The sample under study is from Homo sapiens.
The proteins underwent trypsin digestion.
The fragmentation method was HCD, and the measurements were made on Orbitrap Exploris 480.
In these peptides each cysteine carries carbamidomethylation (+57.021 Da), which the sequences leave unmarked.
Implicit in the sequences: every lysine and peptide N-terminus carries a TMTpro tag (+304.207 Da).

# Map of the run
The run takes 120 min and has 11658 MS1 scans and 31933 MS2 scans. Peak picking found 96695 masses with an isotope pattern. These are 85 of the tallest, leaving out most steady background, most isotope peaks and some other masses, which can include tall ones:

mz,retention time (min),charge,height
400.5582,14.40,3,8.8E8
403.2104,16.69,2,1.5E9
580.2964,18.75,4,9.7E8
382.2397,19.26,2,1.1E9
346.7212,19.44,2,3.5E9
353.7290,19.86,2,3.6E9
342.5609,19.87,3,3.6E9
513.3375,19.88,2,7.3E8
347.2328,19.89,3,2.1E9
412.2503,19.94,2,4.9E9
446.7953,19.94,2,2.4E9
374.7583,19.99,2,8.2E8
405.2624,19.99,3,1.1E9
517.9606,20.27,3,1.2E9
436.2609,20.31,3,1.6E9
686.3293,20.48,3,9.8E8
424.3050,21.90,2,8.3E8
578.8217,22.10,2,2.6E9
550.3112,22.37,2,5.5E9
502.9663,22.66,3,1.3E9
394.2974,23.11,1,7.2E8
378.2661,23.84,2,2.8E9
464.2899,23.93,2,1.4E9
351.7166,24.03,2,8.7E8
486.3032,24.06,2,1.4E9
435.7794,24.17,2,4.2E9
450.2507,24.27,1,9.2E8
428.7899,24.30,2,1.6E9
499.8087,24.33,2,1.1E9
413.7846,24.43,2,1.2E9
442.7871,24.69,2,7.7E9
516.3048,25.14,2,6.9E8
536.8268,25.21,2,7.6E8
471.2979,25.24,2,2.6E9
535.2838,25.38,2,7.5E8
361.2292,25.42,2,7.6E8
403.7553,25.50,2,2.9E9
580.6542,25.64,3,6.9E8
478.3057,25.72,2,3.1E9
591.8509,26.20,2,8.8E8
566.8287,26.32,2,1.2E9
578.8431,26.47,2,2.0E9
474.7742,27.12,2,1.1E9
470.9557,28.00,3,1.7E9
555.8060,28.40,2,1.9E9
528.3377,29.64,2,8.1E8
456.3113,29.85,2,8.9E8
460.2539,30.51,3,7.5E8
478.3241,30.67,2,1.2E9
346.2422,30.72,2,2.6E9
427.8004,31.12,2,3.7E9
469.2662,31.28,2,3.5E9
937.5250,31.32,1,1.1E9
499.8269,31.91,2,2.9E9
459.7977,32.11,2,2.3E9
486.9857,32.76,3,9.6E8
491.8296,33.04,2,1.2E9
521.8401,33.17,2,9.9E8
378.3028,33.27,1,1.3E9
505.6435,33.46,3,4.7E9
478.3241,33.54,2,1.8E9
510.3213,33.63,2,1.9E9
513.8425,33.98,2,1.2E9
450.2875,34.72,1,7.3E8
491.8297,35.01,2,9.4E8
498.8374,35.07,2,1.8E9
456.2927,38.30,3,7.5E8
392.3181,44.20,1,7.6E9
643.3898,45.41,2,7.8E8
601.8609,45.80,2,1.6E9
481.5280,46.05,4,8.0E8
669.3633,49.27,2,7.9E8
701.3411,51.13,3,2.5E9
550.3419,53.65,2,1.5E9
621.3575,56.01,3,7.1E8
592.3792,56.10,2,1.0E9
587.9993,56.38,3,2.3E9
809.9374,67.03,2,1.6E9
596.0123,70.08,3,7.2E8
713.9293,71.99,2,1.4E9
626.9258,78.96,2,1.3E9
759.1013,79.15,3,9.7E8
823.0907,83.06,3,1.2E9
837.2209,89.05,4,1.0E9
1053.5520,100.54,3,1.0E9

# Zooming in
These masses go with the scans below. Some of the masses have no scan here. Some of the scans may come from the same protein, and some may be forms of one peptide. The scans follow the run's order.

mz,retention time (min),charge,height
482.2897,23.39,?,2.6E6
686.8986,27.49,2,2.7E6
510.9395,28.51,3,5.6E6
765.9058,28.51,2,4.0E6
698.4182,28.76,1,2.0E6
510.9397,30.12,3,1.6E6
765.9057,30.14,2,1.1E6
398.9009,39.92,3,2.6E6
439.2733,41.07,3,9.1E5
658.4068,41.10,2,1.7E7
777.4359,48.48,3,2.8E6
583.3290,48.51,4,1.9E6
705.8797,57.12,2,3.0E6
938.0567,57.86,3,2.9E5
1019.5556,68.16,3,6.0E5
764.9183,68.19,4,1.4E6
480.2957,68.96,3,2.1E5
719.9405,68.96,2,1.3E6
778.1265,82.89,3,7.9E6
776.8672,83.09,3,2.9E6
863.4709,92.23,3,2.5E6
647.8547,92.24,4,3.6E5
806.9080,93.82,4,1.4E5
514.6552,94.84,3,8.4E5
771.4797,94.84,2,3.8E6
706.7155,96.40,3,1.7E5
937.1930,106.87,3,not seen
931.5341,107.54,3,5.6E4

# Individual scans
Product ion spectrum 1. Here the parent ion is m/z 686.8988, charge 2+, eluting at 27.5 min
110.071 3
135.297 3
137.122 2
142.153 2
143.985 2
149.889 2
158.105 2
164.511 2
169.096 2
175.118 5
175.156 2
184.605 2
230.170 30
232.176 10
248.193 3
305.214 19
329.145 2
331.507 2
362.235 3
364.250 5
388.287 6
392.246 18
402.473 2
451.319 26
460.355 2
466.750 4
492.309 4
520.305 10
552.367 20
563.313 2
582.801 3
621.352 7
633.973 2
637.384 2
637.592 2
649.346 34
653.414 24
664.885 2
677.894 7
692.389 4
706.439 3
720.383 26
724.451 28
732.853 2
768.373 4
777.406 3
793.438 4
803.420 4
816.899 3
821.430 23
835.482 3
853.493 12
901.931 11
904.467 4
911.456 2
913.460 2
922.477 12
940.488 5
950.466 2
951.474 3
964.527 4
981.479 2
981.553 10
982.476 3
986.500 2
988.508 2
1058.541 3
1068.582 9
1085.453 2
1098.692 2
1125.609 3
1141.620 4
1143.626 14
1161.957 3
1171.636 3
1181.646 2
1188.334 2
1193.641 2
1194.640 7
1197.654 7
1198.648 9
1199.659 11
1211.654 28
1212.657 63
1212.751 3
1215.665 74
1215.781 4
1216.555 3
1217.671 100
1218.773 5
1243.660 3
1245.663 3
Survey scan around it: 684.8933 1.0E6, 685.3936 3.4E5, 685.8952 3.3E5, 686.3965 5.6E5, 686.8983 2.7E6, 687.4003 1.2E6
Peak assignments:
m/z 451.319: y1 +K
m/z 552.367: y2 +T
m/z 653.414: y3 +T
m/z 724.451: y4 +A
m/z 853.493: y5 +Q[Deamidated]
m/z 981.553: y6 +Q
m/z 392.246: b1 +S
m/z 520.305: b2 +Q
m/z 649.346: b3 +Q[Deamidated]
m/z 720.383: b4 +A
m/z 821.430: b5 +T
m/z 922.477: b6 +T
m/z 706.439: y4-H2O
m/z 835.482: y5-H2O
m/z 964.527: y6-NH3
m/z 803.420: b5-H2O
m/z 904.467: b6-H2O
m/z 364.250: a1
m/z 492.309: a2
m/z 621.352: a3
m/z 692.389: a4
m/z 793.438: a5
m/z 677.894: precursor-H2O++
m/z 329.145: internal QQ[Deamidated]A
m/z 305.214: tag ion
First choice: SQQ[Deamidated]ATTK
Assignment confidence: confident
Runners-up: n/a
From: Tenascin (TNC, P24821)

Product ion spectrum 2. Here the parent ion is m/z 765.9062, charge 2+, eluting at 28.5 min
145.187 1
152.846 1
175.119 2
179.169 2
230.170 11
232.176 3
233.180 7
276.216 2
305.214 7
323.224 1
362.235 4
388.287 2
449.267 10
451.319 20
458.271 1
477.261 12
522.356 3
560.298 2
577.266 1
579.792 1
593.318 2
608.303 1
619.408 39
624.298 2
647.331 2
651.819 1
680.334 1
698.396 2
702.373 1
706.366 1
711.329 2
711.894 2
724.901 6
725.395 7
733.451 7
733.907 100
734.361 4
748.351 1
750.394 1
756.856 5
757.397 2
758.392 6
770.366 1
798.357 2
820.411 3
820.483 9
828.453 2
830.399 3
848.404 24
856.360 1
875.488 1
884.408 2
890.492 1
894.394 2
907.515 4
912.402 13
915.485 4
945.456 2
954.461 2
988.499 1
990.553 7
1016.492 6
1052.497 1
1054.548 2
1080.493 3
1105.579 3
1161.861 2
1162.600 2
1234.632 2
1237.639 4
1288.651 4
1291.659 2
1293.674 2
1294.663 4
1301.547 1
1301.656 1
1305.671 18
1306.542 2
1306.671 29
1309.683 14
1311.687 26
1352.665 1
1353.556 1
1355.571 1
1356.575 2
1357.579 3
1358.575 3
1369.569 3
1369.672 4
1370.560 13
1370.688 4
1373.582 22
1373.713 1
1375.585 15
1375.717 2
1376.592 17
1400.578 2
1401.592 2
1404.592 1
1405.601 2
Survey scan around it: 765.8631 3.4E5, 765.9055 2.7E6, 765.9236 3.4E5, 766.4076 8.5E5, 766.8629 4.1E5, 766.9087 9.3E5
Peak assignments:
m/z 451.319: y1 +K
m/z 522.356: y2 +A
m/z 619.408: y3 +P
m/z 733.451: y4 +N
m/z 820.483: y5 +S
m/z 907.515: y6 +S
m/z 1054.548: y7 +M[Oxidation]
m/z 362.235: b1 +G
m/z 477.261: b2 +D
m/z 624.298: b3 +M[Oxidation]
m/z 711.329: b4 +S
m/z 798.357: b5 +S
m/z 912.402: b6 +N
m/z 1080.493: b8 +PA
m/z 890.492: y6-NH3
m/z 990.553: y7-CH4SO
m/z 1105.579: y8-CH4SO
m/z 560.298: b3-CH4SO
m/z 647.331: b4-CH4SO
m/z 734.361: b5-CH4SO
m/z 848.404: b6-CH4SO
m/z 894.394: b6-H2O
m/z 945.456: b7-CH4SO
m/z 1016.492: b8-CH4SO
m/z 449.267: a2
m/z 770.366: a5
m/z 884.408: a6
m/z 1052.497: a8
m/z 733.907: precursor-CH4SO++
m/z 757.397: precursor-NH3++
m/z 305.214: tag ion
First choice: GDM[Oxidation]SSNPAK
Assignment confidence: confident
Runners-up: n/a
From: Tenascin (TNC, P24821)

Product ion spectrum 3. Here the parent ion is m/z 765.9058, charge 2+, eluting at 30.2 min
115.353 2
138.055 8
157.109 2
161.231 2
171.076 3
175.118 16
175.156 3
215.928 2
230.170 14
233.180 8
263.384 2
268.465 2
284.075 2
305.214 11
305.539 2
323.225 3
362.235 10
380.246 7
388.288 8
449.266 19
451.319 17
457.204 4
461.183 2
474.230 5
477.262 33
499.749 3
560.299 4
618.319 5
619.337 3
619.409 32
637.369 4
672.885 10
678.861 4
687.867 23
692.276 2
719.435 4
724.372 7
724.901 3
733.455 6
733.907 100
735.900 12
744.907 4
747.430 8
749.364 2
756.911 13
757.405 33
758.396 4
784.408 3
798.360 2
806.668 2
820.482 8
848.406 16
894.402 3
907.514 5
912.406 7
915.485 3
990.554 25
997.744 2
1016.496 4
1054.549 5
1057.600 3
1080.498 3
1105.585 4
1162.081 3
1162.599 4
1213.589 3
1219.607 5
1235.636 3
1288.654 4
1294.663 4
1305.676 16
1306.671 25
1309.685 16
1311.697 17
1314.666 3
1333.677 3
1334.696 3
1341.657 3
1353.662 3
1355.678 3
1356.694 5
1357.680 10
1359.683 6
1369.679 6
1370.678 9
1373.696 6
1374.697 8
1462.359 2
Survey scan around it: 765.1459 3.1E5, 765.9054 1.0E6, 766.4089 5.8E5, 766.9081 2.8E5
The same precursor as scan 2, but 2 min later. Shared peaks include that scan's b6, b8, y1, y3, y4, y5, y6 and y7.
Peak assignments:
m/z 451.319: y1 +K
m/z 619.409: y3 +PA
m/z 733.455: y4 +N
m/z 820.482: y5 +S
m/z 907.514: y6 +S
m/z 1054.549: y7 +M[Oxidation]
m/z 362.235: b1 +G
m/z 477.262: b2 +D
m/z 798.360: b5 +M[Oxidation]SS
m/z 912.406: b6 +N
m/z 1080.498: b8 +PA
m/z 990.554: y7-CH4SO
m/z 1105.585: y8-CH4SO
m/z 560.299: b3-CH4SO
m/z 848.406: b6-CH4SO
m/z 1016.496: b8-CH4SO
m/z 449.266: a2
m/z 733.907: precursor-CH4SO++
m/z 305.214: tag ion
First choice: GDM[Oxidation]SSNPAK
Assignment confidence: confident
Runners-up: n/a
From: Tenascin (TNC, P24821)

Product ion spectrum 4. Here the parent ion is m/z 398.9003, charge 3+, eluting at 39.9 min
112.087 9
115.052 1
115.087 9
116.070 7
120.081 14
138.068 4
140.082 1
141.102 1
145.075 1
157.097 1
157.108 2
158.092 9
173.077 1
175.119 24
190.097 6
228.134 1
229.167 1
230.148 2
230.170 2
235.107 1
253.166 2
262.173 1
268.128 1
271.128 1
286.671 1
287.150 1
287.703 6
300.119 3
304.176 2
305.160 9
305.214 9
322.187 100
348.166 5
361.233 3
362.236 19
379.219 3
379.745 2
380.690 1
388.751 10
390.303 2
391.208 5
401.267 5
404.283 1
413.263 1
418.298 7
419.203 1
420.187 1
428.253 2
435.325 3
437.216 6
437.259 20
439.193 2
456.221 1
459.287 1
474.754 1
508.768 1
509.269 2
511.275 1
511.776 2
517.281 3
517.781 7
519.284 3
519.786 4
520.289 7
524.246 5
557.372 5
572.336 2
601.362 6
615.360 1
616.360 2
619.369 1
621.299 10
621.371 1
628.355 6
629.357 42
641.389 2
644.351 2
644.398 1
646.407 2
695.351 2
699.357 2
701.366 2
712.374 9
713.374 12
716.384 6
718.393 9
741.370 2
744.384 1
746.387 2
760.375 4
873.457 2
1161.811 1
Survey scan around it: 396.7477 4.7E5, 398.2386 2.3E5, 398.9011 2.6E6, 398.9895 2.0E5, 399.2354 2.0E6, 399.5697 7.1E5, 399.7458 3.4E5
Peak assignments:
m/z 175.119: y1 +R
m/z 322.187: y2 +F
m/z 437.216: y3 +N[Deamidated]
m/z 524.246: y4 +S
m/z 621.299: y5 +P
m/z 418.298: b1 +L
m/z 287.703: b2++ +R
m/z 379.745: b4++ +PS
m/z 437.259: b5++ +N[Deamidated]
m/z 157.108: y1-H2O
m/z 158.092: y1-NH3
m/z 304.176: y2-H2O
m/z 305.160: y2-NH3
m/z 419.203: y3-H2O
m/z 420.187: y3-NH3
m/z 760.375: y6-NH3
m/z 380.690: y6-NH3++
m/z 557.372: b2-NH3
m/z 428.253: b5-H2O++
m/z 390.303: a1
m/z 300.119: internal PSN[Deamidated]
m/z 456.221: internal RPSN[Deamidated]
m/z 112.087: imm(R-NH3)
m/z 120.081: imm(F)
m/z 305.214: tag ion
First choice: LRPSN[Deamidated]FR
Assignment confidence: confident
Runners-up: n/a
From: Tenascin (TNC, P24821) (or a close relative)

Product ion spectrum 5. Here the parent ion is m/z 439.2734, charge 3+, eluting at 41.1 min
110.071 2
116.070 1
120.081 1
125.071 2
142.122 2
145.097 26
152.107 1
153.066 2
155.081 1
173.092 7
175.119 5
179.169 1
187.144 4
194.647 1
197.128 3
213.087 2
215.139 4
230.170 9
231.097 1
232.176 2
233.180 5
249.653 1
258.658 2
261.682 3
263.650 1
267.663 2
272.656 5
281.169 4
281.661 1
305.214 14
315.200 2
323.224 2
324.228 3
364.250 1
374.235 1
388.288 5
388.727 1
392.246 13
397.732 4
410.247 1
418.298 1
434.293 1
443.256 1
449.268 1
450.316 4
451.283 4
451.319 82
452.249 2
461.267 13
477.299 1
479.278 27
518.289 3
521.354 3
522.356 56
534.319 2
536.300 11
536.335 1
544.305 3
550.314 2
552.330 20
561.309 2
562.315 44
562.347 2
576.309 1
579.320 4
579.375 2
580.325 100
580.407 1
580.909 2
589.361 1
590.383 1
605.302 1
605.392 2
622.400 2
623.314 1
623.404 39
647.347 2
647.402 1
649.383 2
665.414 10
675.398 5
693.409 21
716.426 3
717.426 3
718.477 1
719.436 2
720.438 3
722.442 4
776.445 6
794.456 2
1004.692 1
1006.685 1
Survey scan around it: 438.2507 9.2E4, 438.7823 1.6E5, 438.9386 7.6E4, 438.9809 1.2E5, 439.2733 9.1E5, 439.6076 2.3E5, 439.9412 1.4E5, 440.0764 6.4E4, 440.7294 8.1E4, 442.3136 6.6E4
Peak assignments:
m/z 451.319: y1 +K
m/z 522.356: y2 +A
m/z 261.682: y2++
m/z 623.404: y3 +T
m/z 392.246: b1 +S
m/z 479.278: b2 +S
m/z 580.325: b3 +T
m/z 693.409: b4 +I
m/z 794.456: b5 +T
m/z 434.293: y1-NH3
m/z 605.392: y3-H2O
m/z 718.477: y4-H2O
m/z 461.267: b2-H2O
m/z 562.315: b3-H2O
m/z 675.398: b4-H2O
m/z 776.445: b5-H2O
m/z 364.250: a1
m/z 451.283: a2
m/z 552.330: a3
m/z 665.414: a4
m/z 145.097: internal TA-CO
m/z 155.081: internal TA-H2O
m/z 173.092: internal TA
m/z 187.144: internal TI-CO
m/z 197.128: internal TI-H2O
m/z 215.139: internal TI
m/z 305.214: tag ion
First choice: SSTITAK
Assignment confidence: confident
Runners-up: n/a
From: Tenascin (TNC, P24821)

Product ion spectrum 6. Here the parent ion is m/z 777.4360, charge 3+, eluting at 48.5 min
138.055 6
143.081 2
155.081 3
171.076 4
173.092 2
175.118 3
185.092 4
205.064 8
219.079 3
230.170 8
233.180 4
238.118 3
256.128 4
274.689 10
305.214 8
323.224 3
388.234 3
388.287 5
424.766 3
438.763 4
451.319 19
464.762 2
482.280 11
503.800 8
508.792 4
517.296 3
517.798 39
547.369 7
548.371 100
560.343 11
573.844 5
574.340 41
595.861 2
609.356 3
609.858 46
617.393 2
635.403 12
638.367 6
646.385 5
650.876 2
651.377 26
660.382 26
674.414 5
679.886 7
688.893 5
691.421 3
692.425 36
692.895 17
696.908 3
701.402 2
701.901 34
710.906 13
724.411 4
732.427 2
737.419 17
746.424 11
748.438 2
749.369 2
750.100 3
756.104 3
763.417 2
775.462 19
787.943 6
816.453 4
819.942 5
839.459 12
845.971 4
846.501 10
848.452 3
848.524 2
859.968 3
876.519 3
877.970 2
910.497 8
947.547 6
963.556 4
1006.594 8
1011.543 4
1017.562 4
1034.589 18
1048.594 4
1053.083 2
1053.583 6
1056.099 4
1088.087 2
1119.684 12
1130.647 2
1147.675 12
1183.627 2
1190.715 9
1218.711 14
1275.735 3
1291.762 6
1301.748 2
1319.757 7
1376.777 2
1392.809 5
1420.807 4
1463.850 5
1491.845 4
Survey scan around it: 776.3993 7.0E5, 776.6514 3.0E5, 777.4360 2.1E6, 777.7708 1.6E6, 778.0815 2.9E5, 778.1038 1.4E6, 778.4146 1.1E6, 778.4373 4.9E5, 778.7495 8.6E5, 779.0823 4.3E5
Peak assignments:
m/z 451.319: y1 +K
m/z 548.371: y2 +P
m/z 274.689: y2++
m/z 635.403: y3 +S
m/z 692.425: y4 +G
m/z 839.459: y5 +M[Oxidation]
m/z 910.497: y6 +A
m/z 1011.543: y7 +T
m/z 1183.627: y9 +AT
m/z 876.519: b5
m/z 438.763: b5++
m/z 963.556: b6 +S
m/z 482.280: b6++
m/z 1034.589: b7 +A
m/z 517.798: b7++
m/z 1147.675: b8 +I
m/z 574.340: b8++
m/z 1218.711: b9 +A
m/z 609.858: b9++
m/z 1319.757: b10 +T
m/z 660.382: b10++
m/z 1420.807: b11 +T
m/z 710.906: b11++
m/z 1491.845: b12 +A
m/z 746.424: b12++
m/z 819.942: b13++ +M[Oxidation]
m/z 848.452: b14++ +G
m/z 617.393: y3-H2O
m/z 674.414: y4-H2O
m/z 775.462: y5-CH4SO
m/z 846.501: y6-CH4SO
m/z 947.547: y7-CH4SO
m/z 1048.594: y8-CH4SO
m/z 1017.562: b7-NH3
m/z 508.792: b7-H2O++
m/z 1130.647: b8-NH3
m/z 1301.748: b10-H2O
m/z 651.377: b10-H2O++
m/z 701.901: b11-H2O++
m/z 737.419: b12-H2O++
m/z 848.524: a5
m/z 1006.594: a7
m/z 1119.684: a8
m/z 1190.715: a9
m/z 1291.762: a10
m/z 1392.809: a11
m/z 1463.850: a12
m/z 756.104: precursor-CH4SO+++
m/z 155.081: internal AT-H2O
m/z 173.092: internal AT
m/z 185.092: internal SP
m/z 205.064: internal M[Oxidation]G
m/z 219.079: internal AM[Oxidation]
m/z 305.214: tag ion
First choice: RSQTVSAIATTAM[Oxidation]GSPK
Assignment confidence: confident
Runners-up: n/a
From: Tenascin (TNC, P24821)

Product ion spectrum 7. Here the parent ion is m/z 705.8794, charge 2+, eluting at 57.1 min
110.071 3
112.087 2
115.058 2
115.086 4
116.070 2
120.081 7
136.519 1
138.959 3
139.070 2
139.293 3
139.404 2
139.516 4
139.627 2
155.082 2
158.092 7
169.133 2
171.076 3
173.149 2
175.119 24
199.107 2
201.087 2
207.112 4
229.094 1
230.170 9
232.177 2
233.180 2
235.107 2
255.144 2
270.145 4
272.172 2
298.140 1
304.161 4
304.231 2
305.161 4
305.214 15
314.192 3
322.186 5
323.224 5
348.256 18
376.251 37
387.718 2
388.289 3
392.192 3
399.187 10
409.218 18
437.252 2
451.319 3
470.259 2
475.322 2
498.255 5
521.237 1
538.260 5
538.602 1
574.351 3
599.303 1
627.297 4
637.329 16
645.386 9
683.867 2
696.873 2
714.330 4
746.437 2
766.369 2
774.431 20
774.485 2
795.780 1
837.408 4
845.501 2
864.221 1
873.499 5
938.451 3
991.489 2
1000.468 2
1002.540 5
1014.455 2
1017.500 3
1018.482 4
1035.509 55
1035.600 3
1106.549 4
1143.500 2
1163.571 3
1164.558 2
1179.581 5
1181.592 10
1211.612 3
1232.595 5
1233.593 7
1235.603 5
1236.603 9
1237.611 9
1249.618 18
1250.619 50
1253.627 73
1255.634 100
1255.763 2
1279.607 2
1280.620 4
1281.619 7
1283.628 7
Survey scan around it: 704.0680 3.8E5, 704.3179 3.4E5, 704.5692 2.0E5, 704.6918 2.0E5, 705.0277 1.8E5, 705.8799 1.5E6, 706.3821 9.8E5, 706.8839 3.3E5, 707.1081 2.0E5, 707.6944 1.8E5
Peak assignments:
m/z 175.119: y1 +R
m/z 322.186: y2 +F
m/z 409.218: y3 +S
m/z 538.260: y4 +E
m/z 637.329: y5 +V
m/z 766.369: y6 +Q[Deamidated]
m/z 837.408: y7 +A
m/z 938.451: y8 +T
m/z 1035.509: y9 +P
m/z 376.251: b1 +A
m/z 574.351: b3 +PT
m/z 645.386: b4 +A
m/z 774.431: b5 +Q[Deamidated]
m/z 873.499: b6 +V
m/z 1002.540: b7 +E
m/z 158.092: y1-NH3
m/z 305.161: y2-NH3
m/z 392.192: y3-NH3
m/z 521.237: y4-NH3
m/z 1017.500: y9-H2O
m/z 1018.482: y9-NH3
m/z 348.256: a1
m/z 746.437: a5
m/z 845.501: a6
m/z 696.873: precursor-H2O++
m/z 270.145: internal PTA
m/z 399.187: internal PTAQ[Deamidated]
m/z 498.255: internal PTAQ[Deamidated]V
m/z 627.297: internal PTAQ[Deamidated]VE
m/z 112.087: imm(R-NH3)
m/z 120.081: imm(F)
m/z 305.214: tag ion
First choice: APTAQ[Deamidated]VESFR
Assignment confidence: confident
Runners-up: n/a
From: Tenascin (TNC, P24821)

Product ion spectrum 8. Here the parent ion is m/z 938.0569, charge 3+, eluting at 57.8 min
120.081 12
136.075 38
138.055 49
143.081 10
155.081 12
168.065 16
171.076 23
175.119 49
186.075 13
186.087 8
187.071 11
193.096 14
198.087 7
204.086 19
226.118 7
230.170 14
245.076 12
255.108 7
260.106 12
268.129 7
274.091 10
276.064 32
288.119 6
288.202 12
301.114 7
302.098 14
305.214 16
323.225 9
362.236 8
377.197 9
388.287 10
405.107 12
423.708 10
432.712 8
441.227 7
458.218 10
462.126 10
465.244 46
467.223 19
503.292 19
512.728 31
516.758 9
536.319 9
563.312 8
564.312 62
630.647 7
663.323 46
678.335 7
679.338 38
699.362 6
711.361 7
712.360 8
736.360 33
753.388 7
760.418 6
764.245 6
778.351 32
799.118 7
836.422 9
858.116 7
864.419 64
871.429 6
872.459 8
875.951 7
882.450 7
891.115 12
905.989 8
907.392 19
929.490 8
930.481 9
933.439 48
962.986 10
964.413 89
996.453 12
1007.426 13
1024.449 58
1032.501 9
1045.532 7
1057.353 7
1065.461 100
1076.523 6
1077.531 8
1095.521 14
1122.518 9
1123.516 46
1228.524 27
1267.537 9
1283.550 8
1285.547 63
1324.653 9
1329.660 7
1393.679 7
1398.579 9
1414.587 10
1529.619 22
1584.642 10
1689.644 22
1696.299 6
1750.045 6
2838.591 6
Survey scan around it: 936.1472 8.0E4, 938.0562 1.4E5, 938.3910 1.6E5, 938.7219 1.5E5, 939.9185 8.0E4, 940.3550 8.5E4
Peak assignments:
m/z 175.119: y1 +R
m/z 288.202: y2 +L
m/z 503.292: y4 +SQ
m/z 663.323: y5 +C
m/z 778.351: y6 +D
m/z 907.392: y7 +E
m/z 964.413: y8 +G
m/z 1065.461: y9 +T
m/z 1228.524: y10 +Y
m/z 1285.547: y11 +G
m/z 1414.587: y12 +E
m/z 1529.619: y13 +D
m/z 1689.644: y14 +C
m/z 465.244: b1 +C
m/z 564.312: b2 +V
m/z 679.338: b3 +N[Deamidated]
m/z 736.360: b4 +G
m/z 864.419: b5 +Q
m/z 1024.449: b6 +C
m/z 1123.516: b7 +V
m/z 1283.550: b8 +C
m/z 1398.579: b9 +D
m/z 1584.642: b11 +EG
m/z 1267.537: y11-H2O
m/z 1007.426: b6-NH3
m/z 536.319: a2
m/z 836.422: a5
m/z 996.453: a6
m/z 1095.521: a7
m/z 186.087: internal GQ
m/z 187.071: internal EG
m/z 245.076: internal DE
m/z 260.106: internal CV
m/z 276.064: internal CD
m/z 288.119: internal TGE
m/z 301.114: internal N[Deamidated]GQ
m/z 302.098: internal DEG
m/z 405.107: internal CDE
m/z 462.126: internal CDEG
m/z 136.075: imm(Y)
m/z 305.214: tag ion
First choice: CVN[Deamidated]GQCVCDEGYTGEDCSQLR
Assignment confidence: confident
Runners-up: n/a
From: Tenascin (TNC, P24821)

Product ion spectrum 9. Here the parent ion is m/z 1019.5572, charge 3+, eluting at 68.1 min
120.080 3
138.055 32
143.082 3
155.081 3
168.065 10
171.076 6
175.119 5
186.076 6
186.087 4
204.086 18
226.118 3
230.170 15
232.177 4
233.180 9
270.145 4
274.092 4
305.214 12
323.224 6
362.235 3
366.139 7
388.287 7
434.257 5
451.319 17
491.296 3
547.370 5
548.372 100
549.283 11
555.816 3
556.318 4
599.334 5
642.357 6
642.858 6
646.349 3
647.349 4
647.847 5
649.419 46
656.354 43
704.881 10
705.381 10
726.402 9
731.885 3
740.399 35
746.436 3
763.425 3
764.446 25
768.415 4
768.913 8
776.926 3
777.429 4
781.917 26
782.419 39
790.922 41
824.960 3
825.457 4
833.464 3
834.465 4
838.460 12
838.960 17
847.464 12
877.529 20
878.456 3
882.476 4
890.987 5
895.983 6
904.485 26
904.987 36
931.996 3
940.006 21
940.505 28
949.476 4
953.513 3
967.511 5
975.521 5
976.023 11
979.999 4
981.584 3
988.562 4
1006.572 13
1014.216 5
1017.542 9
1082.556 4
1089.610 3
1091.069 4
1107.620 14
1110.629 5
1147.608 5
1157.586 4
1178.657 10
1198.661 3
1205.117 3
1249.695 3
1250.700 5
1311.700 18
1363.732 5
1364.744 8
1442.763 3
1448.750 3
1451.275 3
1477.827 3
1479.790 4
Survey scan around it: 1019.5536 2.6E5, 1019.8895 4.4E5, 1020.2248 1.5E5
Peak assignments:
m/z 451.319: y1 +K
m/z 548.372: y2 +P
m/z 649.419: y3 +T
m/z 764.446: y4 +D
m/z 877.529: y5 +L
m/z 1006.572: y6 +E
m/z 1107.620: y7 +T
m/z 1178.657: y8 +A
m/z 1249.695: y9 +A
m/z 1363.732: y10 +N
m/z 824.960: y13++ +ATI
m/z 434.257: b1 +E
m/z 549.283: b2 +D
m/z 981.584: b3 +K
m/z 491.296: b3++
m/z 1110.629: b4 +E
m/z 555.816: b4++
m/z 599.334: b5++ +S
m/z 1311.700: b6 +N
m/z 656.354: b6++
m/z 704.881: b7++ +P
m/z 1479.790: b8 +A
m/z 740.399: b8++
m/z 790.922: b9++ +T
m/z 847.464: b10++ +I
m/z 904.485: b11++ +N
m/z 940.006: b12++ +A
m/z 975.521: b13++ +A
m/z 746.436: y4-H2O
m/z 988.562: y6-H2O
m/z 1089.610: y7-H2O
m/z 647.349: b6-H2O++
m/z 647.847: b6-NH3++
m/z 731.885: b8-NH3++
m/z 781.917: b9-H2O++
m/z 838.460: b10-H2O++
m/z 1017.542: b14-NH3++
m/z 143.082: internal AA
m/z 186.087: internal NA
m/z 270.145: internal PAT
m/z 763.425: internal KESN
m/z 305.214: tag ion
m/z 556.318: b4++ isotope
m/z 705.381: b7++ isotope
m/z 782.419: b9-H2O++ isotope
m/z 825.457: y13++ isotope
m/z 838.960: b10-H2O++ isotope
m/z 904.987: b11++ isotope
m/z 940.505: b12++ isotope
m/z 976.023: b13++ isotope
m/z 1364.744: y10 isotope
First choice: EDKESNPATINAATELDTPK
Assignment confidence: confident
Runners-up: n/a
From: Tenascin (TNC, P24821)

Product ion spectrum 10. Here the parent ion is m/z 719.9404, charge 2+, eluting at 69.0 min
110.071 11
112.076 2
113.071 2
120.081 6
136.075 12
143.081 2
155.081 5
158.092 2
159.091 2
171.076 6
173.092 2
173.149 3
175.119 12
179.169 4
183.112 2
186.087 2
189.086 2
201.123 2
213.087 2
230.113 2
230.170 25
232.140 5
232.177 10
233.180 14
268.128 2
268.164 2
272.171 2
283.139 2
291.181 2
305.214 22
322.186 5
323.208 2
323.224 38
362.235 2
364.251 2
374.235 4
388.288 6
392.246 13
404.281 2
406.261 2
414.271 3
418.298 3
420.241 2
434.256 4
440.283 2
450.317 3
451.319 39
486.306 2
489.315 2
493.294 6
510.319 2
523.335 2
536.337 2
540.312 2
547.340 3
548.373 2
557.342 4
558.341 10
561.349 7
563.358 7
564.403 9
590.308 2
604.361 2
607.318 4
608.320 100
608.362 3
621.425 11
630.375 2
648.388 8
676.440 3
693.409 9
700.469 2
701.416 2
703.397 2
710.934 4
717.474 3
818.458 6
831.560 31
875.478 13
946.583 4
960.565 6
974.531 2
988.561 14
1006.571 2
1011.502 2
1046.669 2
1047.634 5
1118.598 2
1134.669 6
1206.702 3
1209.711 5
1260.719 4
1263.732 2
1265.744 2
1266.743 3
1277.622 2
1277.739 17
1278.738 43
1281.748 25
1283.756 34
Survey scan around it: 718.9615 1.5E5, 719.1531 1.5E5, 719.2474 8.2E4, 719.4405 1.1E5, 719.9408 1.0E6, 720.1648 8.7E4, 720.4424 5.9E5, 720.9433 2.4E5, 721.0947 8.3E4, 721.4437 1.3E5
Peak assignments:
m/z 451.319: y1 +K
m/z 564.403: y2 +L
m/z 621.425: y3 +G
m/z 831.560: y5 +LP
m/z 946.583: y6 +D
m/z 1047.634: y7 +T
m/z 392.246: b1 +S
m/z 493.294: b2 +T
m/z 608.320: b3 +D
m/z 818.458: b5 +LP
m/z 875.478: b6 +G
m/z 988.561: b7 +L
m/z 700.469: y4-H2O
m/z 590.308: b3-H2O
m/z 703.397: b4-H2O
m/z 364.251: a1
m/z 960.565: a7
m/z 710.934: precursor-H2O++
m/z 268.164: internal LPG
m/z 305.214: tag ion
First choice: STDLPGLK
Assignment confidence: fairly confident
Runners-up: n/a
From: Tenascin (TNC, P24821)

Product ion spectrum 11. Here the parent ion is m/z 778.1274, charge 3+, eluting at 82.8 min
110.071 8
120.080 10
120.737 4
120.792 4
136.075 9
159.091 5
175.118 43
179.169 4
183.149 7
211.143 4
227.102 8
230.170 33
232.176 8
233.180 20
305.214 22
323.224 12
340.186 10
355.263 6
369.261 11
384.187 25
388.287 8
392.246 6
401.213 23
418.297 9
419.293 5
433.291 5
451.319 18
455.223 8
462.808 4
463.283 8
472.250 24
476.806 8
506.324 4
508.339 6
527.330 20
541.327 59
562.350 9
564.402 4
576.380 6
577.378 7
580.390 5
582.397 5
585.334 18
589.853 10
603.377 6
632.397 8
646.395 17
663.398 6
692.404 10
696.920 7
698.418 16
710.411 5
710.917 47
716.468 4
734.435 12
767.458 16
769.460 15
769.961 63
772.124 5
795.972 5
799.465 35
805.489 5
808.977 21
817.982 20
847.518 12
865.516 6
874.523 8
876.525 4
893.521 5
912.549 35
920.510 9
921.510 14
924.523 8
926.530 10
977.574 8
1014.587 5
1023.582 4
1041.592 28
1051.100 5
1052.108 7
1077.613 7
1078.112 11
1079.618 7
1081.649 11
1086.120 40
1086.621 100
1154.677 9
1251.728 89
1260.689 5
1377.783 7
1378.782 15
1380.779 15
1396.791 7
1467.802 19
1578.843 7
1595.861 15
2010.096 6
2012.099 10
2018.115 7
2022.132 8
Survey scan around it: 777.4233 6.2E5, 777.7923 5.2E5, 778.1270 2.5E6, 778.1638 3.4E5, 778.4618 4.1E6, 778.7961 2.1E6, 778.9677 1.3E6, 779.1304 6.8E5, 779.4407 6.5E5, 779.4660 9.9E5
Peak assignments:
m/z 175.118: y1 +R
m/z 401.213: y3 +PE
m/z 472.250: y4 +A
m/z 585.334: y5 +L
m/z 698.418: y6 +L
m/z 799.465: y7 +T
m/z 912.549: y8 +I
m/z 1041.592: y9 +E
m/z 1154.677: y10 +L
m/z 1251.728: y11 +P
m/z 1380.779: y12 +E
m/z 1467.802: y13 +S
m/z 1595.861: y14 +Q
m/z 369.261: b1++ +K
m/z 433.291: b2++ +Q
m/z 476.806: b3++ +S
m/z 1081.649: b4 +E
m/z 541.327: b4++
m/z 589.853: b5++ +P
m/z 646.395: b6++ +L
m/z 710.917: b7++ +E
m/z 767.458: b8++ +I
m/z 817.982: b9++ +T
m/z 874.523: b10++ +L
m/z 384.187: y3-NH3
m/z 455.223: y4-NH3
m/z 1023.582: y9-H2O
m/z 1578.843: y14-NH3
m/z 808.977: b9-H2O++
m/z 865.516: b10-H2O++
m/z 772.124: precursor-H2O+++
m/z 183.149: internal PL-CO
m/z 211.143: internal PL
m/z 227.102: internal EP
m/z 340.186: internal EPL
m/z 305.214: tag ion
First choice: KQSEPLEITLLAPER
Assignment confidence: confident
Runners-up: n/a
From: Tenascin (TNC, P24821)

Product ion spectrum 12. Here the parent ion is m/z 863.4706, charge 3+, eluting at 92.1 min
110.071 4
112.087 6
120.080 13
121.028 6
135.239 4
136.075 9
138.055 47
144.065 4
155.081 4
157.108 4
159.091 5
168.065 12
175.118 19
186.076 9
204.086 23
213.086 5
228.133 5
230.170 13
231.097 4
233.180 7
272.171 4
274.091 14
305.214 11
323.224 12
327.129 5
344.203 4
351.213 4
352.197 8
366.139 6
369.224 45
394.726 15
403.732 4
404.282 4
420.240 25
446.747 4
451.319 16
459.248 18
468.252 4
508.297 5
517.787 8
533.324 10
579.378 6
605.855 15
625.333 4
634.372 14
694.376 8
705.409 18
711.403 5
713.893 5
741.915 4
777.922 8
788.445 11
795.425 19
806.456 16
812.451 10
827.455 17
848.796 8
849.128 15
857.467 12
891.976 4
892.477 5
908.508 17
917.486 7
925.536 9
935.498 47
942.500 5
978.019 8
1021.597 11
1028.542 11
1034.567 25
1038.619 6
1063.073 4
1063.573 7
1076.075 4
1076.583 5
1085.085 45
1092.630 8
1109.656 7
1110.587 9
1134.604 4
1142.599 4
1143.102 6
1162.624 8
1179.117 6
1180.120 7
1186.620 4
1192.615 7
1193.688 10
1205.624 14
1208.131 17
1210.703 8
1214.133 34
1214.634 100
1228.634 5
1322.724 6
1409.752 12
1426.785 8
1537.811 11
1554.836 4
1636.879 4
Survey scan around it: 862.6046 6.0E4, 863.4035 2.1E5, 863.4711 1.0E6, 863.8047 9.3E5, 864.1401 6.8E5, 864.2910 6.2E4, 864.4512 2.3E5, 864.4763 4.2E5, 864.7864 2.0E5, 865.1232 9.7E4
Peak assignments:
m/z 175.118: y1 +R
m/z 272.171: y2 +P
m/z 369.224: y3 +P
m/z 711.403: y5 +WR
m/z 812.451: y6 +T
m/z 925.536: y7 +L
m/z 1038.619: y8 +L
m/z 1109.656: y9 +A
m/z 1210.703: y10 +T
m/z 605.855: y10++
m/z 1426.785: y12 +SE
m/z 713.893: y12++
m/z 1554.836: y13 +Q
m/z 777.922: y13++
m/z 827.455: y14++ +V
m/z 891.976: y15++ +E
m/z 942.500: y16++ +T
m/z 978.019: y17++ +A
m/z 1028.542: y18++ +T
m/z 1085.085: y19++ +L
m/z 420.240: b1 +D
m/z 533.324: b2 +L
m/z 634.372: b3 +T
m/z 705.409: b4 +A
m/z 806.456: b5 +T
m/z 935.498: b6 +E
m/z 1034.567: b7 +V
m/z 1162.624: b8 +Q
m/z 1110.587: b17++
m/z 157.108: y1-H2O
m/z 351.213: y3-H2O
m/z 352.197: y3-NH3
m/z 508.297: y4-NH3
m/z 694.376: y5-NH3
m/z 795.425: y6-NH3
m/z 908.508: y7-NH3
m/z 1021.597: y8-NH3
m/z 1092.630: y9-NH3
m/z 1322.724: y11-NH3
m/z 1409.752: y12-NH3
m/z 1537.811: y13-NH3
m/z 1636.879: y14-NH3
m/z 1076.075: y19-H2O++
m/z 788.445: b5-H2O
m/z 917.486: b6-H2O
m/z 857.467: precursor-H2O+++
m/z 213.086: internal TE-H2O
m/z 228.133: internal VQ
m/z 231.097: internal TE
m/z 112.087: imm(R-NH3)
m/z 159.091: imm(W)
m/z 305.214: tag ion
m/z 892.477: y15++ isotope
m/z 1076.583: y19-H2O++ isotope
First choice: DLTATEVQSETALLTWRPPR
Assignment confidence: confident
Runners-up: n/a
From: Tenascin (TNC, P24821)

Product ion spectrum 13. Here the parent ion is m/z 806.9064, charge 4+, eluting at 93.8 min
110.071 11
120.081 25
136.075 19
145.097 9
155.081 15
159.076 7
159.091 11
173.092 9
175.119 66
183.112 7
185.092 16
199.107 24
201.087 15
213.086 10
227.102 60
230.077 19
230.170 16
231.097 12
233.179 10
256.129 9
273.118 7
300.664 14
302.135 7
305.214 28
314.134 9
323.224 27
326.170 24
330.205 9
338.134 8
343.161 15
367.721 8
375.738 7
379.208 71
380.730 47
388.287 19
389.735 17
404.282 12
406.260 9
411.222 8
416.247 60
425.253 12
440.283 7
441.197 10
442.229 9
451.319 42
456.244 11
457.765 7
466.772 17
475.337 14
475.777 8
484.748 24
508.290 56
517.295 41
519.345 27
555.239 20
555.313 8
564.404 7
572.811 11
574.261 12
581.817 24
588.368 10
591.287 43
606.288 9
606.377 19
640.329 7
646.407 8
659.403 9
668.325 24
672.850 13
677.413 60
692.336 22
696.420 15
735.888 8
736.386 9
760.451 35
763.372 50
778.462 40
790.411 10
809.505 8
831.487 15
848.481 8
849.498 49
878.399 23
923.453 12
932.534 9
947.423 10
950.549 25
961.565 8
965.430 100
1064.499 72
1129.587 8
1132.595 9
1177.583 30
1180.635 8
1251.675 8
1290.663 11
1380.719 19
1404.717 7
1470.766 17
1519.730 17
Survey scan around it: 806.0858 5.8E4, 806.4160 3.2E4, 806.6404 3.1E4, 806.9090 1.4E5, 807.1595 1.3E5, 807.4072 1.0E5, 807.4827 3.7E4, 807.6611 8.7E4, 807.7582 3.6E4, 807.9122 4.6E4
Peak assignments:
m/z 175.119: y1 +R
m/z 379.208: y3 +GF
m/z 591.287: y5 +PD
m/z 692.336: y6 +T
m/z 763.372: y7 +A
m/z 878.399: y8 +D
m/z 965.430: y9 +S
m/z 1064.499: y10 +V
m/z 1177.583: y11 +L
m/z 1290.663: y12 +L
m/z 1404.717: y13 +N
m/z 1519.730: y14 +D
m/z 406.260: b1 +T
m/z 519.345: b2 +I
m/z 606.377: b3 +S
m/z 677.413: b4 +A
m/z 778.462: b5 +T
m/z 849.498: b6 +A
m/z 950.549: b7 +T
m/z 1180.635: b9 +TE
m/z 1251.675: b10 +A
m/z 1380.719: b11 +E
m/z 574.261: y5-NH3
m/z 947.423: y9-H2O
m/z 588.368: b3-H2O
m/z 659.403: b4-H2O
m/z 760.451: b5-H2O
m/z 831.487: b6-H2O
m/z 932.534: b7-H2O
m/z 145.097: internal AT-CO
m/z 155.081: internal AT-H2O
m/z 159.076: internal SA
m/z 173.092: internal AT
m/z 185.092: internal PD-CO
m/z 199.107: internal TP
m/z 201.087: internal EA
m/z 213.086: internal PD
m/z 227.102: internal EP
m/z 230.077: internal DN
m/z 231.097: internal TE
m/z 302.135: internal TEA
m/z 314.134: internal TPD
m/z 326.170: internal PEV
m/z 343.161: internal DNL
m/z 440.283: internal NLLV
m/z 441.197: internal PEVD
m/z 442.229: internal VDNL
m/z 456.244: internal DNLL
m/z 555.239: internal PEVDN
m/z 668.325: internal PEVDNL
m/z 120.081: imm(F)
m/z 305.214: tag ion
First choice: TISATATTEAEPEVDNLLVSDATPDGFR
Assignment confidence: confident
Runners-up: n/a
From: a variant or close relative of Tenascin (TNC, P24821)

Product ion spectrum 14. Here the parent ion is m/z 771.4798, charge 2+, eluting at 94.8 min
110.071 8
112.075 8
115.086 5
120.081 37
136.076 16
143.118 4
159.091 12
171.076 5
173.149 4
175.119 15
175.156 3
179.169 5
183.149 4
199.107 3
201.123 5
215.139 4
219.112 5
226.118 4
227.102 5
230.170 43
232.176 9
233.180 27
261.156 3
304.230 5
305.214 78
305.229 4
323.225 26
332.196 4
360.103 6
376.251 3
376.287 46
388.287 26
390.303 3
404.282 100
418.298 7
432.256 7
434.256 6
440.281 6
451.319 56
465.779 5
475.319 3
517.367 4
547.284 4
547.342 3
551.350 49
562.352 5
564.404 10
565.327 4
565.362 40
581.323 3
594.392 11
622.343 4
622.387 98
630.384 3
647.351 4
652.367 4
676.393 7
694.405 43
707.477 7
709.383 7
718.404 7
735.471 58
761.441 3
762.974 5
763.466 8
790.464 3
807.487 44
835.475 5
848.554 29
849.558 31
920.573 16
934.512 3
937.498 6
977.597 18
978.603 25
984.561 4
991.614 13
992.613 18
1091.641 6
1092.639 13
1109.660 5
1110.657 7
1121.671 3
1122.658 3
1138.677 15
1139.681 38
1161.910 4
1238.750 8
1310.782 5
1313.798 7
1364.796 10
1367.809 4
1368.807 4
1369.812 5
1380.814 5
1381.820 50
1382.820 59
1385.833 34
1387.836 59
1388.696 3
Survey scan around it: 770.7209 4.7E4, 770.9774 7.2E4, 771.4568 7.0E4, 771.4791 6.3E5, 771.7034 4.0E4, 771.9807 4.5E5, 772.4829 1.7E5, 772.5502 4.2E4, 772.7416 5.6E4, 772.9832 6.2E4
Peak assignments:
m/z 451.319: y1 +K
m/z 565.362: y2 +N
m/z 694.405: y3 +E
m/z 807.487: y4 +L
m/z 920.573: y5 +I
m/z 991.614: y6 +A
m/z 1138.677: y7 +F
m/z 404.282: b1 +V
m/z 551.350: b2 +F
m/z 622.387: b3 +A
m/z 735.471: b4 +I
m/z 848.554: b5 +L
m/z 977.597: b6 +E
m/z 1091.641: b7 +N
m/z 676.393: y3-H2O
m/z 790.464: y4-NH3
m/z 376.287: a1
m/z 594.392: a3
m/z 707.477: a4
m/z 762.974: precursor-NH3++
m/z 219.112: internal FA
m/z 332.196: internal FAI
m/z 120.081: imm(F)
m/z 305.214: tag ion
m/z 849.558: b5 isotope
First choice: VFAILENK
Assignment confidence: confident
Runners-up: n/a
From: Tenascin (TNC, P24821)

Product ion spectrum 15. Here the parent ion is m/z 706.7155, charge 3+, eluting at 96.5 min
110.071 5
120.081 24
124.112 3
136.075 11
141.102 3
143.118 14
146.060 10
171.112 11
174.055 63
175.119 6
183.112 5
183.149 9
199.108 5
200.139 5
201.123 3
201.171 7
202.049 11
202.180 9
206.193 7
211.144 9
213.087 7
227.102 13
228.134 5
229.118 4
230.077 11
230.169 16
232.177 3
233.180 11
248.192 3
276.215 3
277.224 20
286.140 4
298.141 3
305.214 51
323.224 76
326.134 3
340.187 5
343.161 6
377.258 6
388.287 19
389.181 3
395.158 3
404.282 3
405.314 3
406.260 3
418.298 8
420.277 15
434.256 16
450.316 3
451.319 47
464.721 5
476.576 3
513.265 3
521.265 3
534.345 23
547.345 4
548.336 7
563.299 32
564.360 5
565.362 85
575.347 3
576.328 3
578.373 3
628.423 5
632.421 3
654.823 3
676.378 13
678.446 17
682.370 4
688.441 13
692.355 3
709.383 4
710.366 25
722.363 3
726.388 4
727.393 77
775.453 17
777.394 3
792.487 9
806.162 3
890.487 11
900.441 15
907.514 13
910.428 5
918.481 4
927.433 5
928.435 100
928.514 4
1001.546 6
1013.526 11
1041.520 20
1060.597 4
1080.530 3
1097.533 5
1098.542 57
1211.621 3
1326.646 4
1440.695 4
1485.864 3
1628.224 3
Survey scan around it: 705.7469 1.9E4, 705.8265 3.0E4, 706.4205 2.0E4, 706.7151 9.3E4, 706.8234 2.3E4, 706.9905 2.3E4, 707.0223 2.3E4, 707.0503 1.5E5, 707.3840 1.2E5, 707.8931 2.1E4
Peak assignments:
m/z 451.319: y1 +K
m/z 565.362: y2 +N
m/z 678.446: y3 +L
m/z 792.487: y4 +N
m/z 907.514: y5 +D
m/z 434.256: b1 +E
m/z 563.299: b2 +E
m/z 710.366: b3 +F
m/z 928.435: b4 +W[Dioxidation]
m/z 1041.520: b5 +L
m/z 1098.542: b6 +G
m/z 1211.621: b7 +L
m/z 1326.646: b8 +D
m/z 1440.695: b9 +N
m/z 548.336: y2-NH3
m/z 890.487: y5-NH3
m/z 1060.597: y7-NH3
m/z 692.355: b3-H2O
m/z 910.428: b4-H2O
m/z 1080.530: b6-H2O
m/z 406.260: a1
m/z 682.370: a3
m/z 900.441: a4
m/z 1013.526: a5
m/z 143.118: internal LG-CO
m/z 171.112: internal LG
m/z 200.139: internal NL-CO
m/z 201.123: internal LD-CO
m/z 228.134: internal NL
m/z 229.118: internal LD
m/z 230.077: internal DN
m/z 286.140: internal GLD
m/z 343.161: internal LDN
m/z 389.181: internal W[Dioxidation]LG
m/z 120.081: imm(F)
m/z 305.214: tag ion
First choice: EEFW[Dioxidation]LGLDNLNK
Assignment confidence: fairly confident
Runners-up: n/a
From: Tenascin (TNC, P24821)

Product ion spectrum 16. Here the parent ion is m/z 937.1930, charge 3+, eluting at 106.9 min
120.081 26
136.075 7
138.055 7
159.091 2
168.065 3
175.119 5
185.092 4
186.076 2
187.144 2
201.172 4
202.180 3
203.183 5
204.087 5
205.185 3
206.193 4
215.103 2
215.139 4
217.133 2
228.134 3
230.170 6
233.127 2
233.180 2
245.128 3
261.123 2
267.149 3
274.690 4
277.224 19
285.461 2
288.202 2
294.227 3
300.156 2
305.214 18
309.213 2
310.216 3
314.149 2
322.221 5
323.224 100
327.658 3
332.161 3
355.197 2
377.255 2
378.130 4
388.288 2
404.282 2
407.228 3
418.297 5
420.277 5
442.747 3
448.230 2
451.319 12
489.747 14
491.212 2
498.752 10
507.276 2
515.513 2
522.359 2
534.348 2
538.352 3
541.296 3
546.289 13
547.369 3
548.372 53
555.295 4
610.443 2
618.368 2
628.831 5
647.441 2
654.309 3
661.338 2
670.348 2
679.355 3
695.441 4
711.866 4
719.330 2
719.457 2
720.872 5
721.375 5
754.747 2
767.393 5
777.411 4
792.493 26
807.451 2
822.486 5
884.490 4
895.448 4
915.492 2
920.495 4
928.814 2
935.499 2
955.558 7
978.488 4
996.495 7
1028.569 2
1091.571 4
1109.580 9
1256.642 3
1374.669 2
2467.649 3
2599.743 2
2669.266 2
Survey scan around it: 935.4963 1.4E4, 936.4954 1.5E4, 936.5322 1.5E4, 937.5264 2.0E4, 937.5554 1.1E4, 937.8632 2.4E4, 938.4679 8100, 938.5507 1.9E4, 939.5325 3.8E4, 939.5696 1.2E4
Peak assignments:
m/z 451.319: y1 +K
m/z 548.372: y2 +P
m/z 274.690: y2++
m/z 695.441: y3 +F
m/z 792.493: y4 +P
m/z 955.558: y5 +Y
m/z 507.276: b2 +SN[Deamidated]
m/z 654.309: b3 +M[Oxidation]
m/z 767.393: b4 +I
m/z 895.448: b5 +Q
m/z 996.495: b6 +T
m/z 1109.580: b7 +I
m/z 1256.642: b8 +F
m/z 978.488: b6-H2O
m/z 1091.571: b7-H2O
m/z 120.081: imm(F)
m/z 136.075: imm(Y)
m/z 305.214: tag ion
First choice: SN[Deamidated]M[Oxidation]IQTIFTTIGLLYPFPK
Assignment confidence: fairly confident
Runners-up: n/a
From: Tenascin (TNC, P24821)

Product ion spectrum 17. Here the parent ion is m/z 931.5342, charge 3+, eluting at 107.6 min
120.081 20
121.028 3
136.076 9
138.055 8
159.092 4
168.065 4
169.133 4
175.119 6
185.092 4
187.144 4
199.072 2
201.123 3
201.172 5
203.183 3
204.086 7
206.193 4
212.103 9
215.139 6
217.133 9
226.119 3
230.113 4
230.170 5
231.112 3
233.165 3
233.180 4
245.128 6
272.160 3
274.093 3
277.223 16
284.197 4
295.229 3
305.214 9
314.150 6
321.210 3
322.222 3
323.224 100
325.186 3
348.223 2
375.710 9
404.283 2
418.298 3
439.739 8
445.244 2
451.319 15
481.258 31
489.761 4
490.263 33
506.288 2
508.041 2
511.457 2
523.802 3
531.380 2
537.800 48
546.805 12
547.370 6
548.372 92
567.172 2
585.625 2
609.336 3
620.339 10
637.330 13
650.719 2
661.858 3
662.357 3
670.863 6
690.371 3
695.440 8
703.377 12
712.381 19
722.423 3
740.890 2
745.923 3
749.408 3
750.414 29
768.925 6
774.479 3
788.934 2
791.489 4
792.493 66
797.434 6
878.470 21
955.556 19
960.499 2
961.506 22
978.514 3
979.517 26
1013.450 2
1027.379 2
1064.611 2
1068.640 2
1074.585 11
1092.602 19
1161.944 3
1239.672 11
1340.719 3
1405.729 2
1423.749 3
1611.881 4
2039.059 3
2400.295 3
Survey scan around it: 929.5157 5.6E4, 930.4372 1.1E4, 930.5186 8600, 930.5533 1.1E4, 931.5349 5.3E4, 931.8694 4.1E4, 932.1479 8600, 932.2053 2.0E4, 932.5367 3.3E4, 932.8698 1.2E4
Compared with scan 16, this peptide measures about 16.98 Da lighter. The peaks in common include scan 16's y1, y2, y3, y4 and y5. Shifted by that mass: scan 16's b3 to 637.330, b4 to 750.414, b5 to 878.470, b6 to 979.517, b7 to 1092.602.
Peak assignments:
m/z 451.319: y1 +K
m/z 548.372: y2 +P
m/z 695.440: y3 +F
m/z 348.223: y3++
m/z 792.493: y4 +P
m/z 955.556: y5 +Y
m/z 1068.640: y6 +L
m/z 506.288: b2 +SN
m/z 637.330: b3 +M
m/z 750.414: b4 +I
m/z 878.470: b5 +Q
m/z 979.517: b6 +T
m/z 1092.602: b7 +I
m/z 1239.672: b8 +F
m/z 1340.719: b9 +T
m/z 1611.881: b12 +TIG
m/z 774.479: y4-H2O
m/z 961.506: b6-H2O
m/z 1074.585: b7-H2O
m/z 1423.749: b10-H2O
m/z 609.336: a3
m/z 1064.611: a7
m/z 187.144: internal TI-CO
m/z 212.103: internal QT-H2O
m/z 215.139: internal TI
m/z 217.133: internal PF-CO
m/z 230.113: internal QT
m/z 245.128: internal PF
m/z 272.160: internal TIG
m/z 284.197: internal IGL
m/z 490.263: internal QTIF
m/z 120.081: imm(F)
m/z 136.076: imm(Y)
m/z 305.214: tag ion
First choice: SNMIQTIFTTIGLLYPFPK
Assignment confidence: confident
Runners-up: n/a
From: Tenascin (TNC, P24821)

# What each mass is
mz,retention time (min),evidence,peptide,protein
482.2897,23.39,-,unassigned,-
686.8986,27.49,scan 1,SQQ[Deamidated]ATTK,TNC
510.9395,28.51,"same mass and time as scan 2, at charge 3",GDM[Oxidation]SSNPAK,TNC
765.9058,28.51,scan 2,GDM[Oxidation]SSNPAK,TNC
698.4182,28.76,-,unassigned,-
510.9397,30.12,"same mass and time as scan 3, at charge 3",GDM[Oxidation]SSNPAK,TNC
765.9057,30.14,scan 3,GDM[Oxidation]SSNPAK,TNC
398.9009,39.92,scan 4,LRPSN[Deamidated]FR,TNC (or a close relative)
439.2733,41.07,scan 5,SSTITAK,TNC
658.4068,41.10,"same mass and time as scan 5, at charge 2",SSTITAK,TNC
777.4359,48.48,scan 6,RSQTVSAIATTAM[Oxidation]GSPK,TNC
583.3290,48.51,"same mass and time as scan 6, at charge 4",RSQTVSAIATTAM[Oxidation]GSPK,TNC
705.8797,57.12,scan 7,APTAQ[Deamidated]VESFR,TNC
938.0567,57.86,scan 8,CVN[Deamidated]GQCVCDEGYTGEDCSQLR,TNC
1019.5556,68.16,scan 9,EDKESNPATINAATELDTPK,TNC
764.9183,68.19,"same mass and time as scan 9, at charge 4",EDKESNPATINAATELDTPK,TNC
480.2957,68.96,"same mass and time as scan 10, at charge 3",STDLPGLK,TNC
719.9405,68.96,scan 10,STDLPGLK,TNC
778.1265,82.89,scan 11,KQSEPLEITLLAPER,TNC
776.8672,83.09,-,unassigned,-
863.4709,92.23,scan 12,DLTATEVQSETALLTWRPPR,TNC
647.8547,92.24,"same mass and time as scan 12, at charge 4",DLTATEVQSETALLTWRPPR,TNC
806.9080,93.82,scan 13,TISATATTEAEPEVDNLLVSDATPDGFR,a variant or close relative of TNC
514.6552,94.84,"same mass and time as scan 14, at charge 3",VFAILENK,TNC
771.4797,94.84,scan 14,VFAILENK,TNC
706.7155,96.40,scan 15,EEFW[Dioxidation]LGLDNLNK,TNC
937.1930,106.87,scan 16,SN[Deamidated]M[Oxidation]IQTIFTTIGLLYPFPK,TNC
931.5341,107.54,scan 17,SNMIQTIFTTIGLLYPFPK,TNC

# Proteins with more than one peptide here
- Scans 1, 2, 3, 4, 5, 6, 7, 8, 9, 10, 11, 12, 13, 14, 15, 16 and 17: 15 peptides of Tenascin (TNC, P24821) or of its close relatives.